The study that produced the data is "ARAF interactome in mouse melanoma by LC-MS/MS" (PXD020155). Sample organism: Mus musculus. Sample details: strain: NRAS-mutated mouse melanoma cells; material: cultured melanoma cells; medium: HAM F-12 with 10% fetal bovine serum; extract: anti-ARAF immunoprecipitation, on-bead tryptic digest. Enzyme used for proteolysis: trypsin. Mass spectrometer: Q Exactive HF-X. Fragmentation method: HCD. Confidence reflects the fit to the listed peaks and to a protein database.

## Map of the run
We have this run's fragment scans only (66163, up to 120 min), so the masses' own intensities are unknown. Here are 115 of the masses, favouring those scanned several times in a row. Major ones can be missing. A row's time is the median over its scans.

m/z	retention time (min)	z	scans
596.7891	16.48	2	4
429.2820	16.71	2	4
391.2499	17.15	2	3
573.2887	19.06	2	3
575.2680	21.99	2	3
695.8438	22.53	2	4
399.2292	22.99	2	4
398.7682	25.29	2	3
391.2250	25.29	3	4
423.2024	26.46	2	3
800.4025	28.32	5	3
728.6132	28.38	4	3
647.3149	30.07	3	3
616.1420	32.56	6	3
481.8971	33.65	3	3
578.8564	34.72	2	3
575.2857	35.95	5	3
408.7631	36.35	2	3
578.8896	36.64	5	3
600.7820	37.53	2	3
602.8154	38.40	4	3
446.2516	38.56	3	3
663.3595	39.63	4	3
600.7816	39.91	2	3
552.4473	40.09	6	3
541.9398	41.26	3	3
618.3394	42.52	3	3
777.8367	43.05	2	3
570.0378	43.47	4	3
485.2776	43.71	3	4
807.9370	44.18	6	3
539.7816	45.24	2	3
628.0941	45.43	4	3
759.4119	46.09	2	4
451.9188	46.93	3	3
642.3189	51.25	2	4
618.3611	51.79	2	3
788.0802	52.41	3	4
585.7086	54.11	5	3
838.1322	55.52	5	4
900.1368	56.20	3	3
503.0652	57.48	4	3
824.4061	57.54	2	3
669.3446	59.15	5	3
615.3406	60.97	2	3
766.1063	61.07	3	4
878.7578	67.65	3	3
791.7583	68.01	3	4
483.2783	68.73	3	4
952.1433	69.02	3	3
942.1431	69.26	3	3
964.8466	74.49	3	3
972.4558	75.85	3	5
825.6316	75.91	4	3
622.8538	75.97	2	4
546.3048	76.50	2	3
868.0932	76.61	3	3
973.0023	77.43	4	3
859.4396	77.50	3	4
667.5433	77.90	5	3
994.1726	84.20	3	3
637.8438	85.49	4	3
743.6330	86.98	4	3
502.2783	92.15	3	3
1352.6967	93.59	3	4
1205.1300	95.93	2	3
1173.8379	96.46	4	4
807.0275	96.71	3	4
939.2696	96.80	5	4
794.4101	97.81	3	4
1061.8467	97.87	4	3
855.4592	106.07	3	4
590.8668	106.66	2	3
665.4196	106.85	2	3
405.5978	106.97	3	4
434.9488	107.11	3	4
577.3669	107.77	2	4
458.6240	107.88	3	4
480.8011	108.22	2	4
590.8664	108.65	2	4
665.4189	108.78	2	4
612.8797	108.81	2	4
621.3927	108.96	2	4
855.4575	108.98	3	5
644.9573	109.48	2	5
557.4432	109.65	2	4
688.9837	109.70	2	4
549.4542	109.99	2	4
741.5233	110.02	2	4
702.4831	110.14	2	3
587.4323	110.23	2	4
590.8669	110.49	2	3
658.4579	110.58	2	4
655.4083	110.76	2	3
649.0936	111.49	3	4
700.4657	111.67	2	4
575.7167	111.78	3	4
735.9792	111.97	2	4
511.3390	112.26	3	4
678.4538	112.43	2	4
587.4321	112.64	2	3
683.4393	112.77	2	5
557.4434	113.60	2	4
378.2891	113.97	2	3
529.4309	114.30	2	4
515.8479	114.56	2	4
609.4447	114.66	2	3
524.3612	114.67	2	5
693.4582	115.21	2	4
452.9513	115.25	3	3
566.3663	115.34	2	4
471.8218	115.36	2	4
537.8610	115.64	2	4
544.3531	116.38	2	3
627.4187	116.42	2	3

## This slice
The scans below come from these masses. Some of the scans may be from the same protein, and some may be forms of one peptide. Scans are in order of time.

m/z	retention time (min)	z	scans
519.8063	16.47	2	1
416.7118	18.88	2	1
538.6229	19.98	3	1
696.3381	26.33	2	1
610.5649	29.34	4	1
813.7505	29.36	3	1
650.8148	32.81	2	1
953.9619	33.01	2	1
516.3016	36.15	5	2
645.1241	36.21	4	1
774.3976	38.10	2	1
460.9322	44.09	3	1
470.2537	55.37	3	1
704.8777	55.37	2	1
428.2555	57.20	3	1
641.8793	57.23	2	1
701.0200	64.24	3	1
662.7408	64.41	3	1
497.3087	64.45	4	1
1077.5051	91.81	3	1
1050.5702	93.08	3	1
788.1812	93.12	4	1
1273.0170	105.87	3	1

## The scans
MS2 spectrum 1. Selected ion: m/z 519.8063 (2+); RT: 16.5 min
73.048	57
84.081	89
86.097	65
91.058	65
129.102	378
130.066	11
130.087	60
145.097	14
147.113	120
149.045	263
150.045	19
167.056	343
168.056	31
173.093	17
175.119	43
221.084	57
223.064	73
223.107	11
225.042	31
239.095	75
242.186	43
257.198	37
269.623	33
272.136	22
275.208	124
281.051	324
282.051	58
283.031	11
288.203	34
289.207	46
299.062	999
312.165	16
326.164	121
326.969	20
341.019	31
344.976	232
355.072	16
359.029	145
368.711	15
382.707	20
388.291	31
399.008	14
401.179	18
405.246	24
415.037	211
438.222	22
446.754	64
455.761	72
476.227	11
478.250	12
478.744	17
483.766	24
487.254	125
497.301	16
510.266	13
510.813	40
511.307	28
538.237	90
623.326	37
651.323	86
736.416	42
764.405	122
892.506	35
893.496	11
Matched peaks: 147.113 is y1 +K, 275.208 is y2 +K, 388.291 is y3 +L, 272.136 is b2 +RD, 401.179 is b3 +E, 538.237 is b4 +H, 269.623 is b4^2, 651.323 is b5 +L, 326.164 is b5^2, 764.405 is b6 +L, 382.707 is b6^2, 892.506 is b7 +K, 446.754 is b7^2, 129.102 is y1-18, 130.087 is y1-17, 257.198 is y2-18, 623.326 is a5, 84.081 is imm(K-17), 86.097 is imm(L/I)
Best match: RDEHLLKK 99%
From: Importin subunit alpha-4 (Kpna3, O35344)

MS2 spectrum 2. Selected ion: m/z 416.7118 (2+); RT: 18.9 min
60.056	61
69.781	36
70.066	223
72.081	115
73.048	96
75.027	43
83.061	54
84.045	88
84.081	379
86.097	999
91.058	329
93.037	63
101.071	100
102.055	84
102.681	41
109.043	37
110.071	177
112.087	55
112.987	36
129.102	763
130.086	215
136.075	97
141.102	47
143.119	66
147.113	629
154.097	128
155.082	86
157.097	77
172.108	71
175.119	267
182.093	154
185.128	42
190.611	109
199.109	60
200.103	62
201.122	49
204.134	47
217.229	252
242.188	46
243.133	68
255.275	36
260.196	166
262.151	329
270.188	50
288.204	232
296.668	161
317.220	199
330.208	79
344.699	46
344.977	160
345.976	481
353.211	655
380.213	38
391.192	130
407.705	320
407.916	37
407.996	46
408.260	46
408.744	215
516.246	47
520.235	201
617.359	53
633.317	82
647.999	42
Matched peaks: 175.119 is y1 +R, 262.151 is y2 +S, 391.192 is y3 +E, 520.235 is y4 +E, 633.317 is y5 +I, 200.103 is b2 +QA, 182.093 is b2-18, 101.071 is a1, 172.108 is a2, 407.705 is parent-18^2, 84.045 is imm(E-18), 86.097 is imm(L/I), 102.055 is imm(E), 112.087 is imm(R-17)
Best match: QAIEESR 95%
From: OTU domain-containing protein 4 (Otud4, B2RRE7)

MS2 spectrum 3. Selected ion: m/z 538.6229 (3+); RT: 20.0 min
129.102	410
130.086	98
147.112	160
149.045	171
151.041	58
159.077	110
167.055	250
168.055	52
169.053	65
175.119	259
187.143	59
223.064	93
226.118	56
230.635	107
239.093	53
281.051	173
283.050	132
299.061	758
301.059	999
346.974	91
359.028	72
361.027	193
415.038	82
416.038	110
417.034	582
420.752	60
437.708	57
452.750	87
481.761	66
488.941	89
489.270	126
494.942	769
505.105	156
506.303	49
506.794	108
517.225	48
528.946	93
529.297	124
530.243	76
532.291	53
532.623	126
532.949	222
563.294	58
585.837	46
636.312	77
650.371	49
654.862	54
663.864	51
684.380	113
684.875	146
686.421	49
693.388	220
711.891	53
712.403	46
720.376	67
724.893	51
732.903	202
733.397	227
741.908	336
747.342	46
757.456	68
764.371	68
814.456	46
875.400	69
Matched peaks: 175.119 is y1 +R, 230.635 is y3^2 +RE, 529.297 is y8^2, 585.837 is y9^2 +I, 693.388 is y11^2 +SQ, 741.908 is y12^2 +P, 494.942 is y12^3, 720.376 is b12^2, 684.380 is y11-18^2, 684.875 is y11-17^2, 732.903 is y12-18^2, 733.397 is y12-17^2, 532.623 is parent-18^3, 532.949 is parent-17^3
Best match: MPSQITRKPDRER 99%
From: OTU domain-containing protein 4 (Otud4, B2RRE7)

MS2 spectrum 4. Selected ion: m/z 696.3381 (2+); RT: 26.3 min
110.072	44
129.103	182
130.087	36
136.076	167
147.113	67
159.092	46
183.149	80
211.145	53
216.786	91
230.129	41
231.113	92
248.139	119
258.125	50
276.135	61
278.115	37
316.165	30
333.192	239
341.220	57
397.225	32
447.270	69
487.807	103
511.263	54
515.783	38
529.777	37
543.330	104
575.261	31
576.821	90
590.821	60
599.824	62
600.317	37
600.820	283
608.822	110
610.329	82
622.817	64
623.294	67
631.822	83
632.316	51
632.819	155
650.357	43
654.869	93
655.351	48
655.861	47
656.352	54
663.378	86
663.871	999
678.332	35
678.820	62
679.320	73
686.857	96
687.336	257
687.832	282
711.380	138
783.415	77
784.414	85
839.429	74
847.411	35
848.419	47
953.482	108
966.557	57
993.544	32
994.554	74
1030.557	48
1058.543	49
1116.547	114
Matched peaks: 147.113 is y1 +K, 447.270 is y4 +GSR, 610.329 is y5 +Y, 711.380 is y6 +T, 839.429 is y7 +Q, 953.482 is y8 +N, 1116.547 is y9 +Y, 632.316 is y10^2 +F, 276.135 is b2 +QF, 623.294 is b10^2, 129.103 is y1-18, 130.087 is y1-17, 258.125 is b2-18, 248.139 is a2, 687.336 is parent-18^2, 687.832 is parent-17^2, 136.076 is imm(Y)
Best match: QFYNQTYGSRK 99%
From: OTU domain-containing protein 4 (Otud4, B2RRE7)

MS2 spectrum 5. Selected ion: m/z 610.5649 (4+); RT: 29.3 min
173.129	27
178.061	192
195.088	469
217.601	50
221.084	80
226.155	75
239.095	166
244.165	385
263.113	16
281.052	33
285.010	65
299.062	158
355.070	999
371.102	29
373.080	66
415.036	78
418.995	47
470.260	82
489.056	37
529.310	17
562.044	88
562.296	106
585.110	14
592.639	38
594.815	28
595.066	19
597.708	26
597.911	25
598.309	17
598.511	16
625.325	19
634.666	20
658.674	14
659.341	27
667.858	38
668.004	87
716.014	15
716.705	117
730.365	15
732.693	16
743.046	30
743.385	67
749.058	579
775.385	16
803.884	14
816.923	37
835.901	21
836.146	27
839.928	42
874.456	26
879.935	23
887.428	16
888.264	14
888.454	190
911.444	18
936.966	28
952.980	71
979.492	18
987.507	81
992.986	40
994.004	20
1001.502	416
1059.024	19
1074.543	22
Matched peaks: 244.165 is y2 +PK, 470.260 is y4 +PE, 911.444 is y9, 1074.543 is y19^2, 716.705 is y19^3, 749.058 is y20^3 +P, 562.044 is y20^4, 195.088 is b2 +GH, 732.693 is b20^3, 226.155 is y2-18, 562.296 is y20^4 M+1
Best match: GHPPTQILNREREPGSAEPEPK 60%
From: OTU domain-containing protein 4 (Otud4, B2RRE7), if the peptide is right

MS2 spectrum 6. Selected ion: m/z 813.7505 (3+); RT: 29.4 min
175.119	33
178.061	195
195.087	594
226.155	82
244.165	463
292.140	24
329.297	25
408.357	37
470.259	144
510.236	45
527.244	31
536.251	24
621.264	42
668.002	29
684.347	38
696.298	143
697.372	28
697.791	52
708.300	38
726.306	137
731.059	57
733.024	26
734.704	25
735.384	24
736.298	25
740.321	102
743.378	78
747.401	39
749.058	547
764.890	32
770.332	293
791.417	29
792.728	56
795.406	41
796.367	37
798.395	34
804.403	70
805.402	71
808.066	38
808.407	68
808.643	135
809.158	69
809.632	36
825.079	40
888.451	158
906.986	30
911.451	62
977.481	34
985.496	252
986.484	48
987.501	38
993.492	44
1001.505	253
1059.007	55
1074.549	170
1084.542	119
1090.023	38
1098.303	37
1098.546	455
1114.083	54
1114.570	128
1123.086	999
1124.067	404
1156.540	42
Matched peaks: 244.165 is y2 +PK, 470.259 is y4 +PE, 911.451 is y9, 798.395 is y14^2, 1074.549 is y19^2, 1123.086 is y20^2 +P, 749.058 is y20^3, 195.087 is b2 +GH, 292.140 is b3 +P, 764.890 is b13^2, 985.496 is b18^2, 1098.546 is b20^2 +PE, 226.155 is y2-18, 1114.083 is y20-18^2, 1114.570 is y20-17^2, 1090.023 is b20-17^2, 808.066 is parent-17^3, 808.407 is parent-17^3 M+1
Best match: GHPPTQILNREREPGSAEPEPK 90%
From: OTU domain-containing protein 4 (Otud4, B2RRE7)

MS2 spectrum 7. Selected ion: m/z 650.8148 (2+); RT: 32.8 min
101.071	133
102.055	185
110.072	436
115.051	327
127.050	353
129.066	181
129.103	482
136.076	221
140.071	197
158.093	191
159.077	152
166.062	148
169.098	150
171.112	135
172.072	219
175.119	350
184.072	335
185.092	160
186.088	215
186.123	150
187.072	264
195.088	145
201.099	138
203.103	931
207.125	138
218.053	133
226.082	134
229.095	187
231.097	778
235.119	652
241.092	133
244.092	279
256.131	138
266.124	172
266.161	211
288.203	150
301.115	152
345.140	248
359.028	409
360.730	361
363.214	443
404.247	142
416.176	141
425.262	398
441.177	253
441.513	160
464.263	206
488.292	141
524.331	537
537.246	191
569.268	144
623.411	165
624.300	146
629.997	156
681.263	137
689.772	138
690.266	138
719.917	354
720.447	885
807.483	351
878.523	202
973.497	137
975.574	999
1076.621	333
Matched peaks: none made
Best match: no reliable match

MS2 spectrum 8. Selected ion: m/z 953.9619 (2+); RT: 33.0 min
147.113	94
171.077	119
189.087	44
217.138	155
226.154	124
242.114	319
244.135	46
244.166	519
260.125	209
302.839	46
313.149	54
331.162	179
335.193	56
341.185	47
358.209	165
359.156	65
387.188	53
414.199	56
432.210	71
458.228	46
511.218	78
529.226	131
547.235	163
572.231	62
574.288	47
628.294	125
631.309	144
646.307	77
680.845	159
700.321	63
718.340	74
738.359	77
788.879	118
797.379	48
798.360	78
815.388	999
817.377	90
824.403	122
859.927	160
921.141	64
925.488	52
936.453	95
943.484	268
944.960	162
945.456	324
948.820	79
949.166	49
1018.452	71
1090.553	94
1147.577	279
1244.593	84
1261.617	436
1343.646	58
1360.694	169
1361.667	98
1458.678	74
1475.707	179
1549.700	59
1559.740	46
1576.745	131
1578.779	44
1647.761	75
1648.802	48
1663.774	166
Matched peaks: 147.113 is y1 +K, 244.166 is y2 +P, 358.209 is y3 +N, 574.288 is y5 +SE, 631.309 is y6 +G, 718.340 is y7 +S, 815.388 is y8 +P, 943.484 is y9 +K, 1090.553 is y10 +F, 1147.577 is y11 +G, 1261.617 is y12 +N, 1360.694 is y13 +V, 680.845 is y13^2, 1475.707 is y14 +D, 738.359 is y14^2, 1576.745 is y15 +T, 788.879 is y15^2, 824.403 is y16^2 +A, 859.927 is y17^2 +A, 189.087 is b2 +ST, 260.125 is b3 +A, 331.162 is b4 +A, 432.210 is b5 +T, 547.235 is b6 +D, 646.307 is b7 +V, 817.377 is b9 +NG, 1549.700 is b16, 1663.774 is b17 +N, 226.154 is y2-18, 341.185 is y3-17, 700.321 is y7-18, 797.379 is y8-18, 798.360 is y8-17, 925.488 is y9-18, 1244.593 is y12-17, 1343.646 is y13-17, 1458.678 is y14-17, 1559.740 is y15-17, 171.077 is b2-18, 242.114 is b3-18, 313.149 is b4-18, 414.199 is b5-18, 529.226 is b6-18, 628.294 is b7-18, 944.960 is parent-18^2, 945.456 is parent-17^2, 359.156 is int. AATD, 387.188 is int. ATDV, 572.231 is int. PSGSEN
Best match: STAATDVNGFKPSGSENPK 99%
From: OTU domain-containing protein 4 (Otud4, B2RRE7)

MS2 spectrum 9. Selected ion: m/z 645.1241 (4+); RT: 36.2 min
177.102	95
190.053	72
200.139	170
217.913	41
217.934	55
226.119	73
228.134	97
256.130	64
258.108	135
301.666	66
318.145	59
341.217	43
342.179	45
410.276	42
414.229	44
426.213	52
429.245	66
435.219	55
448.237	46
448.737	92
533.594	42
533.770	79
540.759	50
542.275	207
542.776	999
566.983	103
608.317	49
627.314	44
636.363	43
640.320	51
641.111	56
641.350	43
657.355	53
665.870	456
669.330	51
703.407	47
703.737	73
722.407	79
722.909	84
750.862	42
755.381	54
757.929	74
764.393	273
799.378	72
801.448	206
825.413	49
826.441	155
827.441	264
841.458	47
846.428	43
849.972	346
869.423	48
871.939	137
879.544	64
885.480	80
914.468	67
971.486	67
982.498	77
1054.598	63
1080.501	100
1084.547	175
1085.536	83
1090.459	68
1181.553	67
Matched peaks: 301.666 is y6^2, 665.870 is y12^2, 722.407 is y13^2 +L, 757.929 is y14^2 +A, 801.448 is y15^2 +S, 849.972 is y16^2 +P, 566.983 is y16^3, 885.480 is y17^2 +A, 1054.598 is y20^2 +PIK, 703.407 is y20^3, 228.134 is b2 +NL, 342.179 is b3 +N, 879.544 is b8, 657.355 is y12-17^2, 841.458 is y16-17^2, 200.139 is a2, 256.130 is int. APS, 410.276 is int. PIKA, 703.737 is y20^3 M+1, 722.909 is y13^2 M+1
Best match: NLNKPIKAPSALPPRLQHPSSGVR 90%
From: OTU domain-containing protein 4 (Otud4, B2RRE7)

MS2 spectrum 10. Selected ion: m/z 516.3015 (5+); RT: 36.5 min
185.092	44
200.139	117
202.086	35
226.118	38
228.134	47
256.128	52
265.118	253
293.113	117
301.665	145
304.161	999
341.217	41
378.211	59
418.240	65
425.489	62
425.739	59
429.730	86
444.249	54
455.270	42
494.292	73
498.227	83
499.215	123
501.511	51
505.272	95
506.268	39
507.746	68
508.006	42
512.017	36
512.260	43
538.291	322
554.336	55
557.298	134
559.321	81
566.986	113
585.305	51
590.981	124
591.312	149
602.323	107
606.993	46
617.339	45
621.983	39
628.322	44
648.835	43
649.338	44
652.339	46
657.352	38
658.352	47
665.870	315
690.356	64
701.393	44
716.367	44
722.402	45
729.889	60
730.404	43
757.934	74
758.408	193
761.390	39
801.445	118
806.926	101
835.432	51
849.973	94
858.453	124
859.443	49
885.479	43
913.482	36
The same neutral mass as scan 9, in a different charge state and at about the same time. Recurring here: that scan's b2, y6^2, y12^2, y14^2, y15^2, y16^2 and y16^3.
Matched peaks: 418.240 is y4, 505.272 is y5 +S, 602.323 is y6 +P, 301.665 is y6^2, 617.339 is y11^2, 665.870 is y12^2 +P, 444.249 is y12^3, 757.934 is y14^2 +AL, 801.445 is y15^2 +S, 849.973 is y16^2 +P, 566.986 is y16^3, 228.134 is b2 +NL, 657.352 is y12-17^2, 559.321 is b11-17^2, 200.139 is a2, 256.128 is int. APS
Best match: NLNKPIKAPSALPPRLQHPSSGVR 90%
From: OTU domain-containing protein 4 (Otud4, B2RRE7)

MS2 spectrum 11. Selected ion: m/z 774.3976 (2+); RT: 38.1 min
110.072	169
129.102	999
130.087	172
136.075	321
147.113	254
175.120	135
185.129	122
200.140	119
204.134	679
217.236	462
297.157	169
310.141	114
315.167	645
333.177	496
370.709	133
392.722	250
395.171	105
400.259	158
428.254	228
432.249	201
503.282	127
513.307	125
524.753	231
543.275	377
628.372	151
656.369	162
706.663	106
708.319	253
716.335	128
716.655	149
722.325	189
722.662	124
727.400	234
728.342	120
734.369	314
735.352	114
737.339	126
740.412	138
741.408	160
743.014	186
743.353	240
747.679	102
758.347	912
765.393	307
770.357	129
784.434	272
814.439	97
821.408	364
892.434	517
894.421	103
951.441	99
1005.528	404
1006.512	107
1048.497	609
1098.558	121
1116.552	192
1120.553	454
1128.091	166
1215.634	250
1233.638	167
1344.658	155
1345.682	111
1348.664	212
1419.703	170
Matched peaks: 147.113 is y1 +K, 204.134 is y2 +G, 333.177 is y3 +E, 432.249 is y4 +V, 503.282 is y5 +A, 734.369 is y8 +GSS, 821.408 is y9 +S, 892.434 is y10 +A, 1005.528 is y11 +L, 1120.553 is y12 +D, 1233.638 is y13 +I, 1348.664 is y14 +D, 1419.703 is y15 +A, 200.140 is b2 +KA, 315.167 is b3 +D, 428.254 is b4 +I, 543.275 is b5 +D, 656.369 is b6 +L, 727.400 is b7 +A, 814.439 is b8 +S, 1116.552 is b12, 1215.634 is b13 +V, 1344.658 is b14 +E, 129.102 is y1-18, 130.087 is y1-17, 297.157 is b3-18, 1098.558 is b12-18, 400.259 is a4, 628.372 is a6, 765.393 is parent-18^2, 185.129 is int. LA
Best match: KADIDLASGSSAVEGK 99%
From: OTU domain-containing protein 4 (Otud4, B2RRE7)

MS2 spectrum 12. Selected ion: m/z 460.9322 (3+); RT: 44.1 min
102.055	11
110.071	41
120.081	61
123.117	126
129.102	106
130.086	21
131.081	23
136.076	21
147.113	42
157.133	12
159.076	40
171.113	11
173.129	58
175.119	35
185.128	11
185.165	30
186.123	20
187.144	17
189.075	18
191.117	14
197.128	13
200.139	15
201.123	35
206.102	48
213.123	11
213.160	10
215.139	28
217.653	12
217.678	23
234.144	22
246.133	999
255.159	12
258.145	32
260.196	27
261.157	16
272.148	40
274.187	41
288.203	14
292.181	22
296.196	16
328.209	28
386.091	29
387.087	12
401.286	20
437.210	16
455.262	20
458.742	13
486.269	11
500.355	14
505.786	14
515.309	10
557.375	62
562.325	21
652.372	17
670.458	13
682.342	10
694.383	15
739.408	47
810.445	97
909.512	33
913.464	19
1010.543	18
Matched peaks: 147.113 is y1 +K, 234.144 is y2 +S, 652.372 is y5 +YRV, 739.408 is y6 +S, 810.445 is y7 +A, 909.512 is y8 +V, 455.262 is y8^2, 505.786 is y9^2 +T, 562.325 is y10^2 +L, 159.076 is b2 +TG, 258.145 is b3 +V, 129.102 is y1-18, 130.086 is y1-17, 131.081 is a2, 136.076 is imm(Y)
Best match: TGVLTVASYRVSK 99%
From: Prolyl 4-hydroxylase subunit alpha-2 (P4ha2, Q60716)

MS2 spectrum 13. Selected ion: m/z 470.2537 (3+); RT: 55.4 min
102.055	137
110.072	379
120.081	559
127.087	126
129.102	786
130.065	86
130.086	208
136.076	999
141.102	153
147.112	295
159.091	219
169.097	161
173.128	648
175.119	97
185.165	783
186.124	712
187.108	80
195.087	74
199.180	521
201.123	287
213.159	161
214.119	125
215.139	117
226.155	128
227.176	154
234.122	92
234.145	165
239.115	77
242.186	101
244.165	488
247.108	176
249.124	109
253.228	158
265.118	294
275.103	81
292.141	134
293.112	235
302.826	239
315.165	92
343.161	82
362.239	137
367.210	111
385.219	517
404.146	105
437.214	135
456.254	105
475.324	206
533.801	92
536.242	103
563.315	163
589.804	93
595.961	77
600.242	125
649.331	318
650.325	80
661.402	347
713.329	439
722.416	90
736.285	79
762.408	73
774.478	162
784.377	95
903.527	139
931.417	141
Matched peaks: 147.112 is y1 +K, 234.145 is y2 +S, 362.239 is y3 +K, 475.324 is y4 +L, 661.402 is y5 +W, 903.527 is y7 +EI, 533.801 is y8^2 +Y, 214.119 is b2 +NV, 343.161 is b3 +E, 129.102 is y1-18, 130.086 is y1-17, 589.804 is y9-17^2, 186.124 is a2, 315.165 is a3, 102.055 is imm(E), 136.076 is imm(Y), 159.091 is imm(W)
Best match: NVEYEIWLKSK 99%
From: OTU domain-containing protein 4 (Otud4, B2RRE7)

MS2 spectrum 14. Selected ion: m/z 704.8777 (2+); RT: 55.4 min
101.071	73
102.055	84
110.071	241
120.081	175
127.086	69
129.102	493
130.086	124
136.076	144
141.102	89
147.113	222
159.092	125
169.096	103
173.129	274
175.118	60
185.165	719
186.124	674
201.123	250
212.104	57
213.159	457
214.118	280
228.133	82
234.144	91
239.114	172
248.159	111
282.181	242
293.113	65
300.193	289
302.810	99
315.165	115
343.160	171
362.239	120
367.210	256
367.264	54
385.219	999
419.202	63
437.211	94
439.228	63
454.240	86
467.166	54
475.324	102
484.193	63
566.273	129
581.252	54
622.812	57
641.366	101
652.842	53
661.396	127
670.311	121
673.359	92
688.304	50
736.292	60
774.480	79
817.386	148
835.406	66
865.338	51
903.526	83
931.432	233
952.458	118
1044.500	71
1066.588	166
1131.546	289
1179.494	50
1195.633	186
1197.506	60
The same neutral mass as scan 13, at another charge and at about the same time. The peaks in common include that scan's b2, b3, y1, y2, y3, y4, y5 and y7.
Matched peaks: 147.113 is y1 +K, 234.144 is y2 +S, 362.239 is y3 +K, 475.324 is y4 +L, 661.396 is y5 +W, 774.480 is y6 +I, 903.526 is y7 +E, 1066.588 is y8 +Y, 1195.633 is y9 +E, 214.118 is b2 +NV, 343.160 is b3 +E, 129.102 is y1-18, 130.086 is y1-17, 622.812 is b10-18^2, 186.124 is a2, 315.165 is a3, 102.055 is imm(E), 136.076 is imm(Y), 159.092 is imm(W)
Best match: NVEYEIWLKSK 99%
From: OTU domain-containing protein 4 (Otud4, B2RRE7)

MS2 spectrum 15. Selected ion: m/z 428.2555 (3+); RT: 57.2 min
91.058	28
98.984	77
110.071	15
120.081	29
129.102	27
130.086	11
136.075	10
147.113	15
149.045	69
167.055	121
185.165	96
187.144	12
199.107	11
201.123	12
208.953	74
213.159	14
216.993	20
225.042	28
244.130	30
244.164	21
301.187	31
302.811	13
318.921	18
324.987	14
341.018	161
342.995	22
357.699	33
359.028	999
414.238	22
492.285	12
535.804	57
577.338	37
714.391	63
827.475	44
Matched peaks: 147.113 is y1 +K, 244.164 is y2 +P, 301.187 is y3 +G, 577.338 is y5 +YL, 714.391 is y6 +H, 357.699 is y6^2, 827.475 is y7 +L, 414.238 is y7^2, 492.285 is y9^2 +GV, 535.804 is y10^2 +S, 213.159 is b2 +VL, 129.102 is y1-18, 130.086 is y1-17, 185.165 is a2, 244.130 is int. SGV, 110.071 is imm(H), 136.075 is imm(Y)
Best match: VLSGVLHYLGPK 99%
From: Gem (Nuclear organelle) associated protein 4 (Gemin4, Q6P6L6)

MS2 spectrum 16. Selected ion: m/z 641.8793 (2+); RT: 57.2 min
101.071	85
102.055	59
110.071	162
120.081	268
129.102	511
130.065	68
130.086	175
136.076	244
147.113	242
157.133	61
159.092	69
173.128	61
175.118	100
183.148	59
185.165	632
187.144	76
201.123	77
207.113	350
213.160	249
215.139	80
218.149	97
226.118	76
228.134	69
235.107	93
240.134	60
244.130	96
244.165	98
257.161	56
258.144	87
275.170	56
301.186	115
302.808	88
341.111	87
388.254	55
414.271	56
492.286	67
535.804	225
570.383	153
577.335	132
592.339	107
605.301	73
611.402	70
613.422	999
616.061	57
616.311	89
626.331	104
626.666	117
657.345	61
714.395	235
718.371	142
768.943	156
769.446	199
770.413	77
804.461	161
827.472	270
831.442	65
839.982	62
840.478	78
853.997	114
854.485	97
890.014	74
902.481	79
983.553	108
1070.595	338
The same neutral mass as scan 15, at another charge and at about the same time. The peaks in common include that scan's y1, y2, y3, y5, y6, y7, y9^2 and y10^2.
Matched peaks: 147.113 is y1 +K, 244.165 is y2 +P, 301.186 is y3 +G, 414.271 is y4 +L, 577.335 is y5 +Y, 714.395 is y6 +H, 827.472 is y7 +L, 983.553 is y9 +GV, 492.286 is y9^2, 1070.595 is y10 +S, 535.804 is y10^2, 592.339 is y11^2 +L, 213.160 is b2 +VL, 129.102 is y1-18, 130.086 is y1-17, 185.165 is a2, 226.118 is int. SGV-18, 240.134 is int. LSG-18, 244.130 is int. SGV, 258.144 is int. LSG, 110.071 is imm(H), 136.076 is imm(Y)
Best match: VLSGVLHYLGPK 99%
From: Gem (Nuclear organelle) associated protein 4 (Gemin4, Q6P6L6)

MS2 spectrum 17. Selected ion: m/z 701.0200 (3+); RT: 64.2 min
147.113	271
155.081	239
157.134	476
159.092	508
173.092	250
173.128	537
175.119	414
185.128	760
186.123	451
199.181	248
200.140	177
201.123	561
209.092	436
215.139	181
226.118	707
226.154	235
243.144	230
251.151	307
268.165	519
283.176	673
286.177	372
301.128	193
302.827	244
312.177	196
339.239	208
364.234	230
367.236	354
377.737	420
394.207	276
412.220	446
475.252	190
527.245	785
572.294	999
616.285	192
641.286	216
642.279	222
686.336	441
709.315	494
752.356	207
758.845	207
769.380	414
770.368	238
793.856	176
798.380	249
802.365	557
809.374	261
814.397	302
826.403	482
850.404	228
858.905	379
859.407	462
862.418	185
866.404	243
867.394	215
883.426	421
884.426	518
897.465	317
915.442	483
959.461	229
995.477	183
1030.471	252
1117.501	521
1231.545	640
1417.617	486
Matched peaks: 175.119 is y1 +R, 312.177 is y2 +H, 572.294 is y4 +PY, 686.336 is y5 +N, 814.397 is y6 +Q, 915.442 is y7 +T, 1030.471 is y8 +D, 1117.501 is y9 +S, 1231.545 is y10 +N, 1417.617 is y11 +W, 709.315 is y11^2, 758.845 is y12^2 +V, 802.365 is y13^2 +S, 858.905 is y14^2 +I, 185.128 is b2 +LA, 286.177 is b3 +T, 793.856 is y13-17^2, 268.165 is b3-18, 367.236 is b4-18, 157.134 is a2, 155.081 is int. AT-18, 173.092 is int. AT, 173.128 is int. TV-28, 201.123 is int. TV, 301.128 is int. WN, 159.092 is imm(W), 859.407 is y14^2 M+1
Best match: LATVISVWNSDTQNPYHR 99%
From: Gem (Nuclear organelle) associated protein 4 (Gemin4, Q6P6L6)

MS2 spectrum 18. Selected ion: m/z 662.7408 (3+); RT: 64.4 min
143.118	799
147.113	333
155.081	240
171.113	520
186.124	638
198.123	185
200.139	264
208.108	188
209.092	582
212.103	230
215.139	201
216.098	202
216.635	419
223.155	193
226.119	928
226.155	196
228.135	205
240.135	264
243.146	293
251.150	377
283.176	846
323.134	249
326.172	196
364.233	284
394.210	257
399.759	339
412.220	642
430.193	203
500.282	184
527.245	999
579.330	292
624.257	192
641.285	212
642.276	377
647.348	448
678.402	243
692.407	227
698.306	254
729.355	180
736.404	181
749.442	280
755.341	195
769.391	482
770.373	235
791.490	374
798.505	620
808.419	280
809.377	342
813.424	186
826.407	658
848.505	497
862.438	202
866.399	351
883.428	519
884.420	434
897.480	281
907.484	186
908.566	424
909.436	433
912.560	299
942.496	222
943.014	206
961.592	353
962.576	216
Matched peaks: 147.113 is y1 +K, 798.505 is y7, 399.759 is y7^2, 912.560 is y8 +N, 908.566 is y17^2, 171.113 is b2 +AV, 749.442 is b8, 848.505 is b9 +V, 961.592 is b10 +I, 143.118 is a2
Best match: AVASVAHLVILNPEVVVKK 90%
From: Gem (Nuclear organelle) associated protein 4 (Gemin4, Q6P6L6)

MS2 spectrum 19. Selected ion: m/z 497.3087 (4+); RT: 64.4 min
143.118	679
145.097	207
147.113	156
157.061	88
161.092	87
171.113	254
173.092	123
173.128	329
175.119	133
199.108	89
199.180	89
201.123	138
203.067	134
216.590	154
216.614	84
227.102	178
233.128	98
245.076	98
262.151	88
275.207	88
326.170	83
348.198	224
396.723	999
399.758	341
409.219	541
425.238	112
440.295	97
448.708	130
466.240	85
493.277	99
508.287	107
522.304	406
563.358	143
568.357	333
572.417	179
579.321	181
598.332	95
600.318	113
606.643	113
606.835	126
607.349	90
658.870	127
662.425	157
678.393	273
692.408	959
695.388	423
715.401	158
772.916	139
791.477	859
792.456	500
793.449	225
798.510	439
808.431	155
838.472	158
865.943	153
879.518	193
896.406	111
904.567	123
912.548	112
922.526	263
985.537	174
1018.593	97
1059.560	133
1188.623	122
Same neutral mass as scan 18, in a different charge state and at about the same time. Recurring here: scan 18's b2, y1, y7, y7^2 and y8.
Matched peaks: 147.113 is y1 +K, 275.207 is y2 +K, 572.417 is y5 +VVV, 798.510 is y7 +PE, 399.758 is y7^2, 912.548 is y8 +N, 171.113 is b2 +AV, 143.118 is a2
Best match: AVASVAHLVILNPEVVVKK 90%
From: Gem (Nuclear organelle) associated protein 4 (Gemin4, Q6P6L6)

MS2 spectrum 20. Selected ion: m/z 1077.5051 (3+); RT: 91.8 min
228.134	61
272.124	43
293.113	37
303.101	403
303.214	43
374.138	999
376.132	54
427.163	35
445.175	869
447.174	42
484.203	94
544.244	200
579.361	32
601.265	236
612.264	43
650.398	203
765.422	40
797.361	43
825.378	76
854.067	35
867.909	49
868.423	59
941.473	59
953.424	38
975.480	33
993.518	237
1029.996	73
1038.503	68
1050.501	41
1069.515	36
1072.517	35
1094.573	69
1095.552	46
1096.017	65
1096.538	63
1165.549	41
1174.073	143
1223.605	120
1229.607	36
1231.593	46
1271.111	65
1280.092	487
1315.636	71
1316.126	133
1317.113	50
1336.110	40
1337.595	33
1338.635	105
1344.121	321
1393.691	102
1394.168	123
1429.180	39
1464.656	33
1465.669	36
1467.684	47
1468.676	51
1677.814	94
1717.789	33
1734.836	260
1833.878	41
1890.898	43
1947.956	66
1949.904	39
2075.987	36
Matched peaks: 303.214 is y2 +RK, 579.361 is y4 +YL, 650.398 is y5 +A, 765.422 is y6 +D, 993.518 is y8 +PM, 1094.573 is y9 +T, 1223.605 is y10 +E, 1338.635 is y11 +D, 1467.684 is y12 +E, 1677.814 is y14 +PL, 1734.836 is y15 +G, 867.909 is y15^2, 1833.878 is y16 +V, 1890.898 is y17 +G, 1947.956 is y18 +G, 2075.987 is y19 +Q, 1038.503 is y19^2, 1096.017 is y20^2 +D, 1174.073 is y22^2 +GV, 1231.593 is y23^2 +D, 1280.092 is y24^2 +P, 1315.636 is y25^2 +A, 1344.121 is y26^2 +G, 1393.691 is y27^2 +V, 1429.180 is y28^2 +A, 303.101 is b2 +[+42.0106]-ME, 374.138 is b3 +A, 445.175 is b4 +A, 544.244 is b5 +V, 601.265 is b6 +G, 1717.789 is y15-17, 1029.996 is y19-17^2, 1165.549 is y22-17^2, 1271.111 is y24-18^2, 427.163 is b4-18, 228.134 is int. AVG, 272.124 is int. EAA, 484.203 is int. PDGVD, 612.264 is int. PDGVDQ, 1468.676 is y12 M+1
Best match: [+42.0106]-MEAAVGAPDGVDQGGVGPLEDETPMDAYLRK 99%
From: OTU domain-containing protein 4 (Otud4, B2RRE7)

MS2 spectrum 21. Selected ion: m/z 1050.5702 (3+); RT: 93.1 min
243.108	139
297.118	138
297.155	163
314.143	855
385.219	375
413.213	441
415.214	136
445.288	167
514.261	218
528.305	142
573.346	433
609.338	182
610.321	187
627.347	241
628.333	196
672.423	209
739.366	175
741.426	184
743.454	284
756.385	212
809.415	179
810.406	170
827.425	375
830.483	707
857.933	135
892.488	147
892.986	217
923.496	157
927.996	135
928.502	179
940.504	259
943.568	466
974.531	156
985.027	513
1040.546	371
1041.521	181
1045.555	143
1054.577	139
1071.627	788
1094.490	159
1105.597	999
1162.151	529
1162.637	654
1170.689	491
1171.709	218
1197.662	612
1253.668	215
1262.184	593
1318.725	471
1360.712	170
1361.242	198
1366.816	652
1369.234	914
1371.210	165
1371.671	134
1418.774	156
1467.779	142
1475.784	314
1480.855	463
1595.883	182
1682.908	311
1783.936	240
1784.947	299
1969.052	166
Matched peaks: 445.288 is y4, 573.346 is y5 +Q, 672.423 is y6 +V, 743.454 is y7 +A, 830.483 is y8 +S, 943.568 is y9 +L, 1071.627 is y10 +Q, 1170.689 is y11 +V, 1366.816 is y13 +PV, 1480.855 is y14 +N, 1595.883 is y15 +D, 1682.908 is y16 +S, 1783.936 is y17 +T, 892.488 is y17^2, 927.996 is y18^2 +A, 1969.052 is y19 +N, 985.027 is y19^2, 1105.597 is y21^2 +LQ, 1162.151 is y22^2 +I, 1197.662 is y23^2 +A, 1262.184 is y24^2 +E, 1318.725 is y25^2 +L, 1369.234 is y26^2 +T, 1418.774 is y27^2 +V, 1475.784 is y28^2 +N, 314.143 is b3 +AQN, 413.213 is b4 +V, 514.261 is b5 +T, 627.347 is b6 +L, 756.385 is b7 +E, 827.425 is b8 +A, 940.504 is b9 +I, 1467.779 is b14, 1040.546 is y20-17^2, 1253.668 is y24-17^2, 1360.712 is y26-17^2, 297.118 is b3-17, 609.338 is b6-18, 610.321 is b6-17, 739.366 is b7-17, 809.415 is b8-18, 810.406 is b8-17, 923.496 is b9-17, 385.219 is a4, 243.108 is int. QN, 892.986 is y17^2 M+1, 928.502 is y18^2 M+1, 1784.947 is y17 M+1
Best match: AQNVTLEAILQNATSDNPVVQLSAVQAARK 99%
From: Importin subunit alpha-4 (Kpna3, O35344)

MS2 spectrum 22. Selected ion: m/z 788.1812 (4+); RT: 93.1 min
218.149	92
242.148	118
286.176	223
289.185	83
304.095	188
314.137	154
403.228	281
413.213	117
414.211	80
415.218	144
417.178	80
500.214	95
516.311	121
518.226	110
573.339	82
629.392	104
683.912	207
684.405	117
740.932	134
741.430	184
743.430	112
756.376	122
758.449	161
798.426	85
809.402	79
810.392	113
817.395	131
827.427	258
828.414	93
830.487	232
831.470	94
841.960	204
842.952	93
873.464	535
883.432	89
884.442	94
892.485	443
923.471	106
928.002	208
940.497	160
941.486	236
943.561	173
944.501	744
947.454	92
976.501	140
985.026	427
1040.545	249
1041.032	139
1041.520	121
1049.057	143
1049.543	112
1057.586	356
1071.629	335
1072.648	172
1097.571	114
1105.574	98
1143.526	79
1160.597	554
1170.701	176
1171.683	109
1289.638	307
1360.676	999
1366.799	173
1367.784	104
Same neutral mass as scan 21, at another charge and at about the same time. Shared peaks include scan 21's y8, y9, y10, y11, y13, y17^2, y18^2 and y19^2.
Matched peaks: 573.339 is y5, 830.487 is y8 +SAV, 943.561 is y9 +L, 1071.629 is y10 +Q, 1170.701 is y11 +V, 1366.799 is y13 +PV, 683.912 is y13^2, 740.932 is y14^2 +N, 841.960 is y16^2 +SD, 892.485 is y17^2 +T, 928.002 is y18^2 +A, 985.026 is y19^2 +N, 1049.057 is y20^2 +Q, 413.213 is b4, 756.376 is b7 +TLE, 827.427 is b8 +A, 940.497 is b9 +I, 976.501 is y19-17^2, 1040.545 is y20-17^2, 809.402 is b8-18, 810.392 is b8-17, 923.471 is b9-17, 415.218 is int. TLEA, 741.430 is y14^2 M+1
Best match: AQNVTLEAILQNATSDNPVVQLSAVQAARK 99%
From: Importin subunit alpha-4 (Kpna3, O35344)

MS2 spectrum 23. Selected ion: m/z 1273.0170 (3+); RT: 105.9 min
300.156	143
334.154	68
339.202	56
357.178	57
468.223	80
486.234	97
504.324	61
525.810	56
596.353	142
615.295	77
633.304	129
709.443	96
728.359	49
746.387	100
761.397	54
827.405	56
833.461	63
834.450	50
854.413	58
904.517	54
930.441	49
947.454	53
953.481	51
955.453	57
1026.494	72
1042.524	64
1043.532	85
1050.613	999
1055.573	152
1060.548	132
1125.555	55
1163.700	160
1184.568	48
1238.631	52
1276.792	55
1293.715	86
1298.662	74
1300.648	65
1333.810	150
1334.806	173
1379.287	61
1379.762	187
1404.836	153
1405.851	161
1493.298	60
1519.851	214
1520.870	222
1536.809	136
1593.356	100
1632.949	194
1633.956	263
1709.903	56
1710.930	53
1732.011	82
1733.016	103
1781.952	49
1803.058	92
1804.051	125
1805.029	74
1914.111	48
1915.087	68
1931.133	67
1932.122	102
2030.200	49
Matched peaks: 596.353 is y5, 709.443 is y6 +I, 1050.613 is y9 +PMI, 525.810 is y9^2, 1163.700 is y10 +I, 1276.792 is y11 +L, 1333.810 is y12 +G, 1404.836 is y13 +A, 1519.851 is y14 +D, 1632.949 is y15 +I, 1732.011 is y16 +V, 1803.058 is y17 +A, 1931.133 is y18 +Q, 2030.200 is y19 +V, 300.156 is b3 +EAV, 486.234 is b4 +W, 633.304 is b5 +F, 746.387 is b6 +L, 947.454 is b8 +SN, 1060.548 is b9 +I, 1914.111 is y18-17, 468.223 is b4-18, 615.295 is b5-18, 930.441 is b8-17, 1042.524 is b9-18, 1043.532 is b9-17, 334.154 is int. WF, 357.178 is int. IDAG, 1334.806 is y12 M+1, 1405.851 is y13 M+1, 1633.956 is y15 M+1, 1733.016 is y16 M+1, 1804.051 is y17 M+1, 1932.122 is y18 M+1
Best match: EAVWFLSNITAGNQQQVQAVIDAGLIPMIIHQLAK 99%
From: Importin subunit alpha-4 (Kpna3, O35344)

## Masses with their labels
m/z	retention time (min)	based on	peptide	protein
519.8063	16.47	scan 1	RDEHLLKK	Kpna3
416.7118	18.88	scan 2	QAIEESR	Otud4
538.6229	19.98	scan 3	MPSQITRKPDRER	Otud4
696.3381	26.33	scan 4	QFYNQTYGSRK	Otud4
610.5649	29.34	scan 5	GHPPTQILNREREPGSAEPEPK (uncertain)	Otud4, if the peptide is right
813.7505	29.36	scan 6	GHPPTQILNREREPGSAEPEPK	Otud4
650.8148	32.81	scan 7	unknown	-
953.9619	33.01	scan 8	STAATDVNGFKPSGSENPK	Otud4
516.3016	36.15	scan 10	NLNKPIKAPSALPPRLQHPSSGVR	Otud4
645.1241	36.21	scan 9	NLNKPIKAPSALPPRLQHPSSGVR	Otud4
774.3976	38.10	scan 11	KADIDLASGSSAVEGK	Otud4
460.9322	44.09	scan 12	TGVLTVASYRVSK	P4ha2
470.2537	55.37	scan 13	NVEYEIWLKSK	Otud4
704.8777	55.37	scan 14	NVEYEIWLKSK	Otud4
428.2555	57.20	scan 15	VLSGVLHYLGPK	Gemin4
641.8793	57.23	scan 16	VLSGVLHYLGPK	Gemin4
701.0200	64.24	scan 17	LATVISVWNSDTQNPYHR	Gemin4
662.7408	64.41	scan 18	AVASVAHLVILNPEVVVKK	Gemin4
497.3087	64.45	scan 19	AVASVAHLVILNPEVVVKK	Gemin4
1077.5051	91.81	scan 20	[+42.0106]-MEAAVGAPDGVDQGGVGPLEDETPMDAYLRK	Otud4
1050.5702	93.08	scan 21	AQNVTLEAILQNATSDNPVVQLSAVQAARK	Kpna3
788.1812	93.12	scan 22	AQNVTLEAILQNATSDNPVVQLSAVQAARK	Kpna3
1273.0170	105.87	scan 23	EAVWFLSNITAGNQQQVQAVIDAGLIPMIIHQLAK	Kpna3

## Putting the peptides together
- Scans 1, 21, 22 and 23: 3 peptides of Importin subunit alpha-4 (Kpna3, O35344). These scans cover residues 41-48, 68-97 and 345-379 of its 521 residues.
- Scans 2, 3, 4, 6, 8, 9, 10, 11, 13, 14 and 20: 9 peptides of OTU domain-containing protein 4 (Otud4, B2RRE7). These scans cover residues 1-31, 213-231, 256-266, 364-387, 413-425, 450-456, 939-976 and 1034-1044 of its 1107 residues. Scan 5 may belong here too.
- Scans 15, 16, 17, 18 and 19: 3 peptides of Gem (Nuclear organelle) associated protein 4 (Gemin4, Q6P6L6). These scans cover residues 269-286, 498-509 and 545-563 of its 1058 residues.